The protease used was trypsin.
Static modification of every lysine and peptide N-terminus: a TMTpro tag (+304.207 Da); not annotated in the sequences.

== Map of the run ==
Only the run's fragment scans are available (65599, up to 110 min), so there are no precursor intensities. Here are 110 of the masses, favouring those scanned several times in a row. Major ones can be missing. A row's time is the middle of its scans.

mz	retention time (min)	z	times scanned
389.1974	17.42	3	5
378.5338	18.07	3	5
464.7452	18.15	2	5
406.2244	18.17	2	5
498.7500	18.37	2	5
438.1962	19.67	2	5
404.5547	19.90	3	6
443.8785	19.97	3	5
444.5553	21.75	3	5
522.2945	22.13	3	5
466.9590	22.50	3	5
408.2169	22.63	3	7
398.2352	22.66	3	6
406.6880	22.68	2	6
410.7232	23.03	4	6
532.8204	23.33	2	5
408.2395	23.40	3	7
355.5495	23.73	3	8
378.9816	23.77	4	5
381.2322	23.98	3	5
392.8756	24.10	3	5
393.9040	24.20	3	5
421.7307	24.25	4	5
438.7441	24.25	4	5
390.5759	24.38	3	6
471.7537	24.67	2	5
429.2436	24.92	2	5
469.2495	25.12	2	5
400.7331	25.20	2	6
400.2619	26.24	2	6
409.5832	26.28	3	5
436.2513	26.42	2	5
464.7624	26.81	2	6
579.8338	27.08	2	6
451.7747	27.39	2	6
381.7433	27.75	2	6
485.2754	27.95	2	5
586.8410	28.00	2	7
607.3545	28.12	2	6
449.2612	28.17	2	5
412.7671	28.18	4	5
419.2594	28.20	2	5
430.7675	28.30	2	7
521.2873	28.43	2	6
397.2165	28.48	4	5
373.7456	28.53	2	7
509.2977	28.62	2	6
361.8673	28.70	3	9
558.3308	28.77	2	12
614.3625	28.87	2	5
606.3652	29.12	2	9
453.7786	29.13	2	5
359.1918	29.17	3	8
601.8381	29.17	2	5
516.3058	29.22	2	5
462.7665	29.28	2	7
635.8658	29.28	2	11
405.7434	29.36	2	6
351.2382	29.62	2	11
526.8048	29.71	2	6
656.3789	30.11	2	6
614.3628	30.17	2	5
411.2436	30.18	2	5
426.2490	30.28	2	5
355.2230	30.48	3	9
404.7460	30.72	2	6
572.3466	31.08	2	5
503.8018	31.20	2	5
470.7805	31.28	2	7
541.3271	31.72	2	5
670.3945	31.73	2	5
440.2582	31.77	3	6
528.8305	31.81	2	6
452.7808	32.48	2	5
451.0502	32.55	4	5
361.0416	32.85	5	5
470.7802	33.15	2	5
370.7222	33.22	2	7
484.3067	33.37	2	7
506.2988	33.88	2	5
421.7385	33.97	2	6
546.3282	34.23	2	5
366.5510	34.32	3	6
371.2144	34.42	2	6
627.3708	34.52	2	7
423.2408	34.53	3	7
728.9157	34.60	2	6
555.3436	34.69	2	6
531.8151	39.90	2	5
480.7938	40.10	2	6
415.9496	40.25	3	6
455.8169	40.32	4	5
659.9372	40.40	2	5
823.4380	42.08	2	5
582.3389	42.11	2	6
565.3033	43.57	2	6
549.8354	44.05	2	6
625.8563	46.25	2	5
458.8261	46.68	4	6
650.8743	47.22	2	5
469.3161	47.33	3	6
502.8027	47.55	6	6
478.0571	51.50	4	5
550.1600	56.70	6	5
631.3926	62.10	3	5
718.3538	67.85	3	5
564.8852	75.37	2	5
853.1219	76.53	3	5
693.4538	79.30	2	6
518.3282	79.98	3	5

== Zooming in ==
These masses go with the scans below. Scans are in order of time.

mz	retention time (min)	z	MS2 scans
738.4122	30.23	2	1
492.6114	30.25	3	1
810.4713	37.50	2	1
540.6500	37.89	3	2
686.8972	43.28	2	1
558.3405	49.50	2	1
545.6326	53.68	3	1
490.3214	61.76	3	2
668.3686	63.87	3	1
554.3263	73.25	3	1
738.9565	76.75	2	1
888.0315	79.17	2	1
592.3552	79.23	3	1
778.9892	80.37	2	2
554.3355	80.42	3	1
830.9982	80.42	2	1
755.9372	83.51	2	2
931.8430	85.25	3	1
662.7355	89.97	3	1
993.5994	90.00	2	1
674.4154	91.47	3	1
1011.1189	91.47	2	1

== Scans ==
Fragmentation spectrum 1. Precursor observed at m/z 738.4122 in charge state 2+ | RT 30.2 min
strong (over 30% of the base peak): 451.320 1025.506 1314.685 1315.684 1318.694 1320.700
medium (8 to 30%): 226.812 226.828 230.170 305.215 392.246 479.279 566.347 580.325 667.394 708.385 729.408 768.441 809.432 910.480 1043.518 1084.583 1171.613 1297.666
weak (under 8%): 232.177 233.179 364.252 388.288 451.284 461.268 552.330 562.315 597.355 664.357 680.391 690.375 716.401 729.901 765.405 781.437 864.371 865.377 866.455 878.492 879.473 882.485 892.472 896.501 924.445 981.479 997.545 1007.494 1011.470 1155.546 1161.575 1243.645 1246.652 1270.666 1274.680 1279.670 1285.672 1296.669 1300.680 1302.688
Fragment ions: {"whole tag": 305.215, "a1+": 364.252, "b1+": 392.246, "a2+": 451.284, "y1+": 451.320, "b2-H2O+": 461.268, "b2+": 479.279, "a3+": 552.330, "b3-H2O+": 562.315, "y2+": 566.347, "b3+": 580.325, "y3+": 667.394, "a4+": 680.391, "b4-H2O+": 690.375, "b4+": 708.385, "prec-H2O++": 729.408, "prec-NH3++": 729.901, "y4+": 768.441, "a5+": 781.437, "b5+": 809.432, "y5-H2O+": 878.492, "y5-NH3+": 879.473, "a6+": 882.485, "b6-H2O+": 892.472, "y5+": 896.501, "b6+": 910.480, "y6+": 997.545, "b7-H2O+": 1007.494, "b7+": 1025.506, "y7+": 1084.583}
Likeliest peptide: SSTQTTDK [near certain, 99%]

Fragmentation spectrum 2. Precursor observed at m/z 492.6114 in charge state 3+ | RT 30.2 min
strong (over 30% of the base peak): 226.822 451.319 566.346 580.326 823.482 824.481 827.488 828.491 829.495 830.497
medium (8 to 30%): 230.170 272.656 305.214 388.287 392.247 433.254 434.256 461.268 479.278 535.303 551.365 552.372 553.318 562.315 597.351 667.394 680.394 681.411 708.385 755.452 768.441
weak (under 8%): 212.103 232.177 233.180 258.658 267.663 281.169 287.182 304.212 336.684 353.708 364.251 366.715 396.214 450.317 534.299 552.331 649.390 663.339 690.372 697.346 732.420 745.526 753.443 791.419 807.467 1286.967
The same neutral mass as scan 1, in a different charge state and at about the same time. The peaks in common include scan 1's b1+, b2+, b3+, b4+, y1+, y2+, y3+ and y4+.
Fragment ions: {"whole tag": 305.214, "a1+": 364.251, "b1+": 392.247, "y1+": 451.319, "b2-H2O+": 461.268, "b2+": 479.278, "a3+": 552.331, "b3-H2O+": 562.315, "y2+": 566.346, "b3+": 580.326, "y3-H2O+": 649.390, "y3+": 667.394, "a4+": 680.394, "b4-H2O+": 690.372, "b4+": 708.385, "y4+": 768.441, "b5-H2O+": 791.419}
Likeliest peptide: SSTQTTDK [near certain, 99%]

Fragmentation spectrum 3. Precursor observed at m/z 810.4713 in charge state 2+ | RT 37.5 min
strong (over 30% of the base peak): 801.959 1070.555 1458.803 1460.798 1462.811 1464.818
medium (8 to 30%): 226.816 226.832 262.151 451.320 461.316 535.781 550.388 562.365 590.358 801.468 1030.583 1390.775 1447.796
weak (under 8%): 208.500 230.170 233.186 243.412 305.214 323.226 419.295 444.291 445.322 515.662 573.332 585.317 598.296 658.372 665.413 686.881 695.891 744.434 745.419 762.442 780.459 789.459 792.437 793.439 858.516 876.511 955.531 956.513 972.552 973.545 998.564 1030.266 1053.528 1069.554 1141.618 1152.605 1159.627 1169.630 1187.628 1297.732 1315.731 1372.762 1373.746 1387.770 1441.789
Fragment ions: {"whole tag": 305.214, "y1+": 451.320, "b1+": 461.316, "b7++": 535.781, "y2+": 550.388, "a2+": 562.365, "b2-NH3+": 573.332, "b8++": 585.317, "b2+": 590.358, "y3+": 665.413, "b4+": 744.434, "prec-H2O++": 801.468, "prec-NH3++": 801.959, "y5+": 876.511, "b6+": 955.531, "y7+": 1030.583, "b7-NH3+": 1053.528, "b7+": 1070.555, "y8-H2O+": 1141.618, "b8-NH3+": 1152.605, "y8+": 1159.627, "b8+": 1169.630}
Likeliest peptide: REPGPNDVK [near certain, 99%]

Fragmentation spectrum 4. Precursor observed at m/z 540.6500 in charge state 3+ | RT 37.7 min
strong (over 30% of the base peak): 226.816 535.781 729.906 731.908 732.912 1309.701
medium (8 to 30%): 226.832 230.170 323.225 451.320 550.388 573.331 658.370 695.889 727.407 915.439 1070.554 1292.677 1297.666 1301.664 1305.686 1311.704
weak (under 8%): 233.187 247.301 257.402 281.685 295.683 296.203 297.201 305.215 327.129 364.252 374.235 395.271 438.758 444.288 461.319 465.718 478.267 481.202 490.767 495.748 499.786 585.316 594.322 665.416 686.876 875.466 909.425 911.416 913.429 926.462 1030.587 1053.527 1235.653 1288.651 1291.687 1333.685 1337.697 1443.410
Same neutral mass as scan 3, at another charge and at about the same time. The peaks in common include scan 3's b1+, b7+, b7++, b8++, y1+, y2+, y3+ and y7+.
Fragment ions: {"b2++": 295.683, "whole tag": 305.215, "int(PND)": 327.129, "y5++": 438.758, "y1+": 451.320, "b1+": 461.319, "b6++": 478.267, "int(PGPND)": 481.202, "b7++": 535.781, "y2+": 550.388, "b2-NH3+": 573.331, "b8++": 585.316, "y3+": 665.416, "b4-NH3+": 727.407, "y7+": 1030.587, "b7-NH3+": 1053.527, "b7+": 1070.554}
Likeliest peptide: REPGPNDVK [near certain, 99%]

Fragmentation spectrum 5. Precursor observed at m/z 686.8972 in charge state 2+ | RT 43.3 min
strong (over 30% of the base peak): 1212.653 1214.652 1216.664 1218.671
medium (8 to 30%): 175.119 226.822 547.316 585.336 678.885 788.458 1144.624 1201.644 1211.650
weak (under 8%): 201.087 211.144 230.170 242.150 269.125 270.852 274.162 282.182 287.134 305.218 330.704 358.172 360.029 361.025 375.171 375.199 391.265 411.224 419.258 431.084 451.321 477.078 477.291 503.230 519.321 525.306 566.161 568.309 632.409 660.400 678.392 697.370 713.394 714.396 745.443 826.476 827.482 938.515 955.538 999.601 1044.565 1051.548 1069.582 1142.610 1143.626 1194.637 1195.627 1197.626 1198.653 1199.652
Fragment ions: {"y1+": 175.119, "int(PIA)": 282.182, "y2-NH3+": 287.134, "y3-NH3+": 358.172, "y3+": 375.199, "a1+": 391.265, "int(PIAE)": 411.224, "b1+": 419.258, "a2+": 519.321, "b2+": 547.316, "y5-NH3+": 568.309, "y5+": 585.336, "a3+": 632.409, "b3+": 660.400, "y6+": 713.394, "b4+": 788.458, "y7+": 826.476}
Likeliest peptide: NQIQPIAER [near certain, 99%]

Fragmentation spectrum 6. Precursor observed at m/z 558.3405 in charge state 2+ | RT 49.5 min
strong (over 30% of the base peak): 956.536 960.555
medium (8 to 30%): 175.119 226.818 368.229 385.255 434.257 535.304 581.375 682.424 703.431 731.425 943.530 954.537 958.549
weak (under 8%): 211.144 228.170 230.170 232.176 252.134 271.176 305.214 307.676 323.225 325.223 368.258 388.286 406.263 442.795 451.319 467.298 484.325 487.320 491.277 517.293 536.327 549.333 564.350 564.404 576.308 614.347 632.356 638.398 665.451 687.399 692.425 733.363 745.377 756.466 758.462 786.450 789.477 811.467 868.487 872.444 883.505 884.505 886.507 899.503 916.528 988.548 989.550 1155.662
Fragment ions: {"y1+": 175.119, "y2-NH3+": 271.176, "whole tag": 305.214, "y3-NH3+": 368.229, "y3+": 385.255, "a1+": 406.263, "b1+": 434.257, "y4-NH3+": 467.298, "y4+": 484.325, "b2-H2O+": 517.293, "b2+": 535.304, "prec-H2O++": 549.333, "y5-NH3+": 564.350, "y5+": 581.375, "b3-H2O+": 614.347, "b3+": 632.356, "y6+": 682.424, "a4+": 703.431, "b4+": 731.425}
Likeliest peptide: ETPVPLR [near certain, 99%]

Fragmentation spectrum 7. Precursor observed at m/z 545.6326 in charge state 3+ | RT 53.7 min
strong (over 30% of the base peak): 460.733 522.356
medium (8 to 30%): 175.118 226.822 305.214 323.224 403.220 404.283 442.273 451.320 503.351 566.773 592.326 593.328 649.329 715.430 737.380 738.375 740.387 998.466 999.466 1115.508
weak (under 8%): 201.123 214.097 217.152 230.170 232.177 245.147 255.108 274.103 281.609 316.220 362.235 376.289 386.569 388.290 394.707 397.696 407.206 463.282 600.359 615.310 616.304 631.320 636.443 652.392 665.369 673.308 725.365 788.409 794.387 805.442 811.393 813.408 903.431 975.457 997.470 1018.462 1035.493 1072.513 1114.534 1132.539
Fragment ions: {"y1+": 175.118, "whole tag": 305.214, "a1+": 376.289, "y6-NH3++": 394.707, "y6++": 403.220, "b1+": 404.283, "y3+": 407.206, "y7++": 460.733, "b2+": 503.351, "y9++": 566.773, "y10++": 616.304, "y5-H2O+": 631.320, "y5+": 649.329, "b9++": 665.369, "b4+": 715.430, "y6-NH3+": 788.409, "y7-NH3+": 903.431, "y8-NH3+": 1018.462, "y8+": 1035.493, "y9-H2O+": 1114.534, "y9-NH3+": 1115.508, "y9+": 1132.539}
Likeliest peptide: VVPN(+0.98)DREITMR [near certain, 99%]

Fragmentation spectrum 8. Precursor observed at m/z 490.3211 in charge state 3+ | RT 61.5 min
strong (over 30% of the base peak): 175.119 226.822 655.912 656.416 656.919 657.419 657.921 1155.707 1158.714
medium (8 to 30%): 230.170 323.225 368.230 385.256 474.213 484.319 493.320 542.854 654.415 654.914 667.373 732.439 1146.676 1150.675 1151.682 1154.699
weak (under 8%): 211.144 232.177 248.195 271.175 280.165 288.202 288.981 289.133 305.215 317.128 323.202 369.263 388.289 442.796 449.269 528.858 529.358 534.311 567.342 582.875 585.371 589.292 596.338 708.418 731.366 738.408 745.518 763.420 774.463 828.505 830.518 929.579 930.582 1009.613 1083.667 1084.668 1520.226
Fragment ions: {"y1+": 175.119, "y2-NH3+": 271.175, "y2+": 288.202, "whole tag": 305.215, "y3-NH3+": 368.230, "b1++": 369.263, "y3+": 385.256, "b2++": 442.796, "y4+": 484.319, "b3++": 493.320, "b4++": 542.854, "y5+": 585.371, "y6+": 732.439}
Likeliest peptide: KFTVPLR [near certain, 99%]

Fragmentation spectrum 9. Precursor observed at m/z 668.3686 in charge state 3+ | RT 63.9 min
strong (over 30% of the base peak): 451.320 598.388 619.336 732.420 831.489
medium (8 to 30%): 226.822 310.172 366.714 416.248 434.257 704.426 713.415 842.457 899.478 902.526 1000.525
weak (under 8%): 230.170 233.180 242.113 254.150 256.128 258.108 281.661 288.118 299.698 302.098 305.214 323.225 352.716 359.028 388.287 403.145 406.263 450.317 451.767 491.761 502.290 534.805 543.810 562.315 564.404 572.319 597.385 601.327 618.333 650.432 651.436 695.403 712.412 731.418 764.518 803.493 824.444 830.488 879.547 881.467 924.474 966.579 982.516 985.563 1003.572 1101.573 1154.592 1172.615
Fragment ions: {"int(TGE)": 288.118, "y2++": 299.698, "int(GED)": 302.098, "whole tag": 305.214, "int(TGED)": 403.145, "a1+": 406.263, "b1+": 434.257, "y1+": 451.320, "y6-H2O++": 491.761, "b2+": 562.315, "y2+": 598.388, "b3-H2O+": 601.327, "b3+": 619.336, "y3-H2O+": 695.403, "a4+": 704.426, "y3+": 713.415, "b4+": 732.420, "a5+": 803.493, "y4-H2O+": 824.444, "b5+": 831.489, "y4+": 842.457, "y5-H2O+": 881.467, "y5+": 899.478, "b6+": 902.526, "y6-H2O+": 982.516, "b7-H2O+": 985.563, "y6+": 1000.525, "b7+": 1003.572, "y7+": 1101.573, "y8-H2O+": 1154.592, "y8+": 1172.615}
Likeliest peptide: EQGLVATTGEDFK [near certain, 99%]

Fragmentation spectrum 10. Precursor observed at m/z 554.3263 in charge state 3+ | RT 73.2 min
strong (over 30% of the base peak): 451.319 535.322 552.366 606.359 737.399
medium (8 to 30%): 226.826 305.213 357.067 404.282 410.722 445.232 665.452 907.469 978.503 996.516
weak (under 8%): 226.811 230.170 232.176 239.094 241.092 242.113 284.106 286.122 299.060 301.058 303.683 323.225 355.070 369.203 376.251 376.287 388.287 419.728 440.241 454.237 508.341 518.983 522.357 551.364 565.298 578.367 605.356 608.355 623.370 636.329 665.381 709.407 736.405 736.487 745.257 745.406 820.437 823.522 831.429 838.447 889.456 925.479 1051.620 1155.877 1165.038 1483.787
Fragment ions: {"whole tag": 305.213, "a1+": 376.287, "b1+": 404.282, "y1+": 451.319, "b2+": 535.322, "y2+": 552.366, "a3+": 578.367, "b3+": 606.359, "y3+": 665.452, "a4+": 709.407, "y4+": 736.487, "b4+": 737.399, "b5-H2O+": 820.437, "y5+": 823.522, "b5+": 838.447, "b6-H2O+": 907.469, "b6+": 925.479, "b7-H2O+": 978.503, "b7+": 996.516}
Likeliest peptide: VMAMTSAITK [near certain, 99%]

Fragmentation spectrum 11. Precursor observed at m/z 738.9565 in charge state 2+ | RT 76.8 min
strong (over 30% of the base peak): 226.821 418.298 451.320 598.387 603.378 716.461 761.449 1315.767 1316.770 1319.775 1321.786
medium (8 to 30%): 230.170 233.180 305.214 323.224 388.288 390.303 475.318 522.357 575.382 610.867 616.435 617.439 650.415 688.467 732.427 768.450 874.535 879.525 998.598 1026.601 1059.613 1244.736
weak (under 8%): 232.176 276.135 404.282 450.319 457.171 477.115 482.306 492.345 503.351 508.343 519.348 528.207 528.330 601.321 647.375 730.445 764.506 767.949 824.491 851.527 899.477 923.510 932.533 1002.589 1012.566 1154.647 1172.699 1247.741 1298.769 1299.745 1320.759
Fragment ions: {"whole tag": 305.214, "a1+": 390.303, "b1+": 418.298, "y1+": 451.320, "b2+": 475.318, "a3+": 575.382, "y2+": 598.387, "b3+": 603.378, "a4+": 688.467, "b4+": 716.461, "prec-NH3++": 730.445, "y3+": 761.449, "a5+": 851.527, "y4+": 874.535, "b5+": 879.525, "a6+": 998.598, "y5+": 1002.589, "b6+": 1026.601, "y6+": 1059.613}
Likeliest peptide: LGQIYFK [near certain, 99%]

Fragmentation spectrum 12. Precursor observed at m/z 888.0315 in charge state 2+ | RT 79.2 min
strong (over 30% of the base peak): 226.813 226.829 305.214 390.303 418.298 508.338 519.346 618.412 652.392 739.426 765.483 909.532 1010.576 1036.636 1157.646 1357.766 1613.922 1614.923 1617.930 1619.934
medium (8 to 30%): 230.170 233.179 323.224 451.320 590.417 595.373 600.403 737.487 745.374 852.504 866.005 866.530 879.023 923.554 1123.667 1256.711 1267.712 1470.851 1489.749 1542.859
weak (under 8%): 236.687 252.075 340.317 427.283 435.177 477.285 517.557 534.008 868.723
Fragment ions: {"whole tag": 305.214, "a1+": 390.303, "b1+": 418.298, "y1+": 451.320, "y2+": 508.338, "b2+": 519.346, "a3+": 590.417, "y3+": 595.373, "b3-H2O+": 600.403, "b3+": 618.412, "y4+": 652.392, "a4+": 737.487, "y5+": 739.426, "b4+": 765.483, "y6+": 852.504, "b5+": 866.530, "prec-H2O++": 879.023, "y7+": 909.532, "b6+": 923.554, "y8+": 1010.576, "b7+": 1036.636, "b8+": 1123.667, "y9+": 1157.646, "y10+": 1256.711, "b10+": 1267.712, "y11+": 1357.766}
Likeliest peptide: ITVFTGLSGSGK [near certain, 99%]

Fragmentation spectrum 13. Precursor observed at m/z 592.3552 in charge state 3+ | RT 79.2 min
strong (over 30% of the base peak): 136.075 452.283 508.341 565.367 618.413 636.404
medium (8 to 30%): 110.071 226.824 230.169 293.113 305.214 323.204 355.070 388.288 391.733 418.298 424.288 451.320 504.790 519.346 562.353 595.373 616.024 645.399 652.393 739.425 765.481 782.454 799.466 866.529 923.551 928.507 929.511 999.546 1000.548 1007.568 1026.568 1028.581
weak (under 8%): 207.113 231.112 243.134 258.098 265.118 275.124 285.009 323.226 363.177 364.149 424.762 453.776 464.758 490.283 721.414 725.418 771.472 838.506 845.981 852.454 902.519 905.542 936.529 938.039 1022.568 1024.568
The same neutral mass as scan 12, in a different charge state and at about the same time. Recurring here: that scan's b4+, b5+, b6+, y1+, y2+, y3+, y4+ and y5+.
Fragment ions: {"whole tag": 305.214, "b1+": 418.298, "y1+": 451.320, "y2+": 508.341, "b2+": 519.346, "y3+": 595.373, "b3+": 618.413, "y4+": 652.393, "y5-H2O+": 721.414, "y5+": 739.425, "b4+": 765.481, "b5+": 866.529, "b6-H2O+": 905.542, "b6+": 923.551}
Likeliest peptide: ITVFTGLSGSGK [near certain, 99%]

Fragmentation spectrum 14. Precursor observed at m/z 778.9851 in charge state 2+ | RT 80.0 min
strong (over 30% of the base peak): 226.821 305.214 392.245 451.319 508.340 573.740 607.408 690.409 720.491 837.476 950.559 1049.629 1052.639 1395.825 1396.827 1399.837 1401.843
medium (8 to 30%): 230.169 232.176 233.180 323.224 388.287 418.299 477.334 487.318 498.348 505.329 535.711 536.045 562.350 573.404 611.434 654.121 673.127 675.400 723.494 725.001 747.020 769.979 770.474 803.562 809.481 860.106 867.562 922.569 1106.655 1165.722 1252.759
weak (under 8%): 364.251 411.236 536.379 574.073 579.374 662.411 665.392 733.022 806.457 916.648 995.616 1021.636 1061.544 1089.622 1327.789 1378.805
Fragment ions: {"whole tag": 305.214, "a1+": 364.251, "b1+": 392.245, "y1+": 451.319, "a2+": 477.334, "b2-H2O+": 487.318, "b2+": 505.329, "y2+": 508.340, "b3+": 562.350, "y3+": 607.408, "a4+": 662.411, "b4+": 690.409, "y4+": 720.491, "prec-H2O++": 769.979, "prec-NH3++": 770.474, "a5+": 809.481, "b5+": 837.476, "y5+": 867.562, "a6+": 922.569, "b6+": 950.559, "y6+": 995.616, "a7+": 1021.636, "b7+": 1049.629, "y7+": 1052.639, "b8-NH3+": 1089.622, "b8+": 1106.655, "y8+": 1165.722}
Likeliest peptide: SIGQFLVGK [near certain, 99%]

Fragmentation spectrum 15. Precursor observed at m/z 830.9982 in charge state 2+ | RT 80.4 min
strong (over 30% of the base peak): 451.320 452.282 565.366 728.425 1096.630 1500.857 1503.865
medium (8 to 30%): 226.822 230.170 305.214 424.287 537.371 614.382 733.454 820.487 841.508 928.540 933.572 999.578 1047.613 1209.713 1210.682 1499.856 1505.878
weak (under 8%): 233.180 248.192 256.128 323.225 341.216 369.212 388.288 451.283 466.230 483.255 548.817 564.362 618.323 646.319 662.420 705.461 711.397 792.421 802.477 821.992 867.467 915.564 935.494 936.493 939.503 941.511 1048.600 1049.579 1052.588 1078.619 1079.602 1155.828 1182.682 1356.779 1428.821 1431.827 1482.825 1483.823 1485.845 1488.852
Fragment ions: {"int(PAS)": 256.128, "whole tag": 305.214, "int(LPAS)": 369.212, "a1+": 424.287, "y1+": 451.320, "b1+": 452.282, "int(PASLN)": 483.255, "a2+": 537.371, "y7++": 548.817, "b2+": 565.366, "y2+": 614.382, "int(PASLNY)": 646.319, "b3+": 662.420, "a4+": 705.461, "y3-NH3+": 711.397, "y3+": 728.425, "b4+": 733.454, "b5-H2O+": 802.477, "b5+": 820.487, "prec-H2O++": 821.992, "y4+": 841.508, "b6-H2O+": 915.564, "y5+": 928.540, "b6+": 933.572, "y6+": 999.578, "b7+": 1047.613, "y7-H2O+": 1078.619, "y7-NH3+": 1079.602, "y7+": 1096.630, "a8+": 1182.682, "y8+": 1209.713, "b8+": 1210.682}
Likeliest peptide: FLPASLNYK [near certain, 99%]

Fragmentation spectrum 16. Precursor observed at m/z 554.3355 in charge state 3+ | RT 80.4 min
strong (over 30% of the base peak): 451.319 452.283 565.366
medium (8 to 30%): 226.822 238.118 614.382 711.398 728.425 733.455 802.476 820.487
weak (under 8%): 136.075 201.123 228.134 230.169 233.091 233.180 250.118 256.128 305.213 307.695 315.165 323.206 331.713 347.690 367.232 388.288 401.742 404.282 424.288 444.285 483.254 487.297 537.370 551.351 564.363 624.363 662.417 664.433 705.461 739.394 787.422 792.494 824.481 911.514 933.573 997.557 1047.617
The same neutral mass as scan 15, in a different charge state and at about the same time. Shared peaks include scan 15's b3+, b4+, b5+, b6+, b7+, y1+, y2+ and y3+.
Fragment ions: {"immonium Y": 136.075, "int(SL)": 201.123, "int(LN)": 228.134, "int(PAS-H2O)": 238.118, "int(PAS)": 256.128, "whole tag": 305.213, "y2++": 307.695, "int(SLN)": 315.165, "a1+": 424.288, "y1+": 451.319, "b1+": 452.283, "int(PASLN)": 483.254, "a2+": 537.370, "b2+": 565.366, "y2+": 614.382, "b3+": 662.417, "a4+": 705.461, "y3-NH3+": 711.398, "y3+": 728.425, "b4+": 733.455, "a5+": 792.494, "b5-H2O+": 802.476, "b5+": 820.487, "y4-NH3+": 824.481, "y5-NH3+": 911.514, "b6+": 933.573, "b7+": 1047.617}
Likeliest peptide: FLPASLNYK [near certain, 99%]

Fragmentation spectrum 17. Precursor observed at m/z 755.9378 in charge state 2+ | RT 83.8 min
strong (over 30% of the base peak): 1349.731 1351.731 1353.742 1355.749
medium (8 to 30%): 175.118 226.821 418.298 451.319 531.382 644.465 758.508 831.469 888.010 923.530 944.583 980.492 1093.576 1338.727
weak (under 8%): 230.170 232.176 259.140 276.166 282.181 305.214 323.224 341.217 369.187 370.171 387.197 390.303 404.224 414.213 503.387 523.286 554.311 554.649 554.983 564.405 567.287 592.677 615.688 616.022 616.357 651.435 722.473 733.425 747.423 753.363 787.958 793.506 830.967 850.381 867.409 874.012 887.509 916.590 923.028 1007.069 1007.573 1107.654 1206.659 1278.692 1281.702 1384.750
Fragment ions: {"y1+": 175.118, "y2-NH3+": 259.140, "y2+": 276.166, "whole tag": 305.214, "int(ILN)": 341.217, "y3-NH3+": 387.197, "a1+": 390.303, "y3+": 404.224, "int(LNW)": 414.213, "b1+": 418.298, "a2+": 503.387, "b2+": 531.382, "y4+": 567.287, "b3+": 644.465, "prec-NH3++": 747.423, "y5+": 753.363, "b4+": 758.508, "y6-NH3+": 850.381, "y6+": 867.409, "a5+": 916.590, "b5+": 944.583, "y7+": 980.492, "y8+": 1093.576, "b6+": 1107.654}
Likeliest peptide: LILNWYQTR [near certain, 99%]

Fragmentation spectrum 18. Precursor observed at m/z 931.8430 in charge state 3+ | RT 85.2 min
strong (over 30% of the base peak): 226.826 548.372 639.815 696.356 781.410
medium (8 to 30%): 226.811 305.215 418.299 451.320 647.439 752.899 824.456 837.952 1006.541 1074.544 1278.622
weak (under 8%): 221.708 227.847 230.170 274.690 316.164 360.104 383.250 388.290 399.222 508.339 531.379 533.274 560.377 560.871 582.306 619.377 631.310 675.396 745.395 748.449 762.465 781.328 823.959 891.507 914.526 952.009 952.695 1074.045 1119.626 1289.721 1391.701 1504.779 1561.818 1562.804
Fragment ions: {"y2++": 274.690, "whole tag": 305.215, "int(DED)": 360.104, "int(DLLG)": 399.222, "y1+": 451.320, "y2+": 548.372, "b8++": 582.306, "b9-NH3++": 631.310, "b9++": 639.815, "y3+": 647.439, "b10++": 696.356, "b11++": 752.899, "y4+": 762.465, "b12++": 781.410, "b13++": 837.952, "y5+": 891.507, "b15++": 952.009, "y6+": 1006.541, "b17++": 1074.045, "b17++ isotope": 1074.544, "y7+": 1119.626, "b9+": 1278.622, "y9+": 1289.721, "b10+": 1391.701, "b11+": 1504.779, "b12+": 1561.818}
Likeliest peptide: RSEESNGVDLLGIIDEDVPK [near certain, 99%]

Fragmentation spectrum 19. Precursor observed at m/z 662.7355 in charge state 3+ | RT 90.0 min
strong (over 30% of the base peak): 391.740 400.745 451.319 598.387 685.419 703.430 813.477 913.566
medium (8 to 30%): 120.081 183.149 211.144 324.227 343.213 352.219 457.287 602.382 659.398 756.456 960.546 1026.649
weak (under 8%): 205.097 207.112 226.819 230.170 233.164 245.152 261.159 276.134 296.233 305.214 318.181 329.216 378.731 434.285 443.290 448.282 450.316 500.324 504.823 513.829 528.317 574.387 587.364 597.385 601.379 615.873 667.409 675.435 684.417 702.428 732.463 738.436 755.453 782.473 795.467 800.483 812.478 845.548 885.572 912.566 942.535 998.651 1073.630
Fragment ions: {"immonium F": 120.081, "int(PL-CO)": 183.149, "int(FG)": 205.097, "int(PL)": 211.144, "int(IF-CO)": 233.164, "int(IF)": 261.159, "int(FGA)": 276.134, "whole tag": 305.214, "int(IFG)": 318.181, "int(PII)": 324.227, "y3++": 343.213, "y4++": 378.731, "y1+": 451.319, "y7-H2O++": 528.317, "a3+": 574.387, "y2+": 598.387, "b3+": 602.382, "y3-H2O+": 667.409, "a4+": 675.435, "y3+": 685.419, "b4+": 703.430, "y4+": 756.456, "b5-H2O+": 782.473, "y5-H2O+": 795.467, "b5+": 800.483, "y5+": 813.477, "a6+": 885.572, "b6+": 913.566, "y6-H2O+": 942.535, "y6+": 960.546, "a7+": 998.651, "b7+": 1026.649, "y7+": 1073.630}
Likeliest peptide: SPLTPIIFGASFK [near certain, 99%]

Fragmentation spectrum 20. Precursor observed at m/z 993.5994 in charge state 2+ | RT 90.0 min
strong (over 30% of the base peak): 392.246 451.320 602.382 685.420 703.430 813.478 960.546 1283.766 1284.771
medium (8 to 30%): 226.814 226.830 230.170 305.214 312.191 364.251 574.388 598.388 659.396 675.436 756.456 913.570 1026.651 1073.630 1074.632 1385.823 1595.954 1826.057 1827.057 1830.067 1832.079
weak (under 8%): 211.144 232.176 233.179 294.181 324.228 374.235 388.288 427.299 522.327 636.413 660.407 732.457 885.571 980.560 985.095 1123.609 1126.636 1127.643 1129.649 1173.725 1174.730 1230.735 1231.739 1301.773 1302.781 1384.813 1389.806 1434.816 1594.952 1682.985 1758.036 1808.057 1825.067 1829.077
Same neutral mass as scan 19, at another charge and at about the same time. Shared peaks include that scan's b7+, y1+, y2+, y3+, y4+, y5+, y6+ and y7+.
Fragment ions: {"int(PL)": 211.144, "int(PLT-H2O)": 294.181, "whole tag": 305.214, "int(PLT)": 312.191, "int(PII)": 324.228, "a1+": 364.251, "b1+": 392.246, "y1+": 451.320, "int(PLTPI)": 522.327, "a3+": 574.388, "y2+": 598.388, "b3+": 602.382, "a4+": 675.436, "y3+": 685.420, "b4+": 703.430, "y4+": 756.456, "y5+": 813.478, "a6+": 885.571, "b6+": 913.570, "y6+": 960.546, "b7+": 1026.651, "y7+": 1073.630, "y7+ isotope": 1074.632, "b8+": 1173.725, "b8+ isotope": 1174.730, "b9+": 1230.735, "b9+ isotope": 1231.739, "y9+": 1283.766, "y9+ isotope": 1284.771, "b10+": 1301.773, "b10+ isotope": 1302.781, "y10+": 1384.813, "y12+": 1594.952}
Likeliest peptide: SPLTPIIFGASFK [near certain, 99%]

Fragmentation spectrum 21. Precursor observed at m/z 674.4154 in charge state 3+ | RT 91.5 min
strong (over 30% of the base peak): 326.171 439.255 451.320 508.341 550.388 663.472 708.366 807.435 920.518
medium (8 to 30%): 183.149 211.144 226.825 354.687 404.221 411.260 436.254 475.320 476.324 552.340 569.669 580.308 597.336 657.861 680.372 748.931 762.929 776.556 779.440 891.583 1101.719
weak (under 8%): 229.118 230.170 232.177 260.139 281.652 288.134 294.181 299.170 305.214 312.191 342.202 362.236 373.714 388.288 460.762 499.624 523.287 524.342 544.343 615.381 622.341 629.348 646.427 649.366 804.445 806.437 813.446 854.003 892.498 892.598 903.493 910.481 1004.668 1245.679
Fragment ions: {"int(LP-CO)": 183.149, "int(LP)": 211.144, "int(LD)": 229.118, "whole tag": 305.214, "int(PLD)": 326.171, "int(LDL)": 342.202, "b1+": 436.254, "int(LPLD)": 439.255, "y1+": 451.320, "b2+": 523.287, "y2+": 550.388, "int(PLDLL)": 552.340, "b3+": 580.308, "y3+": 663.472, "a4+": 680.372, "b4+": 708.366, "y4+": 776.556, "a5+": 779.440, "b5+": 807.435, "y5+": 891.583, "b6-NH3+": 903.493, "b6+": 920.518, "y6+": 1004.668, "y7+": 1101.719, "b9+": 1245.679}
Likeliest peptide: MSGQVLPLDLLVK [near certain, 99%]

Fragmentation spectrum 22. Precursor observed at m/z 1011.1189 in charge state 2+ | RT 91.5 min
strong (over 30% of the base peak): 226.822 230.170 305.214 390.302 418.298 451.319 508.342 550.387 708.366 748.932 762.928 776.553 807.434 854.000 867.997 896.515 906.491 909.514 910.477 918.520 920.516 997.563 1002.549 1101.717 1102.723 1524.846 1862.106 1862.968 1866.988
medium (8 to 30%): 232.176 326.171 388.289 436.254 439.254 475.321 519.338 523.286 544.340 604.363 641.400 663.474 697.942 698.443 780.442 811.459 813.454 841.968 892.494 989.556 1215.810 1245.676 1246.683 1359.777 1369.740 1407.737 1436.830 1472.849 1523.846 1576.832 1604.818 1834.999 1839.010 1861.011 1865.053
The same neutral mass as scan 21, in a different charge state and at about the same time. Shared peaks include scan 21's b5+, b6+, b9+, y1+, y2+, y3+, y4+ and y7+.
Fragment ions: {"whole tag": 305.214, "int(PLD)": 326.171, "b1+": 436.254, "int(LPLD)": 439.254, "y1+": 451.319, "b2+": 523.286, "y2+": 550.387, "y3+": 663.474, "b4+": 708.366, "y4+": 776.553, "b5+": 807.434, "b6+": 920.516, "y7+": 1101.717, "y7+ isotope": 1102.723, "b9+": 1245.676, "b9+ isotope": 1246.683}
Likeliest peptide: MSGQVLPLDLLVK [near certain, 99%]

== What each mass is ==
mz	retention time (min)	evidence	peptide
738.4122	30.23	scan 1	SSTQTTDK
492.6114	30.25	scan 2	SSTQTTDK
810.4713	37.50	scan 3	REPGPNDVK
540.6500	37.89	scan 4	REPGPNDVK
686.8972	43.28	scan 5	NQIQPIAER
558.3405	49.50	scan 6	ETPVPLR
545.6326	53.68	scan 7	VVPN(+0.98)DREITMR
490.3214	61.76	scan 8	KFTVPLR
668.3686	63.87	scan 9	EQGLVATTGEDFK
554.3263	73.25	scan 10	VMAMTSAITK
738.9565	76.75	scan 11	LGQIYFK
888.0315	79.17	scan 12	ITVFTGLSGSGK
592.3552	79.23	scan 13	ITVFTGLSGSGK
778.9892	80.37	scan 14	SIGQFLVGK
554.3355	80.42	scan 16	FLPASLNYK
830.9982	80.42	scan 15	FLPASLNYK
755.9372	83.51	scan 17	LILNWYQTR
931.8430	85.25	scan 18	RSEESNGVDLLGIIDEDVPK
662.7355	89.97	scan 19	SPLTPIIFGASFK
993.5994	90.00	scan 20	SPLTPIIFGASFK
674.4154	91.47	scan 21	MSGQVLPLDLLVK
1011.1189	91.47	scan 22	MSGQVLPLDLLVK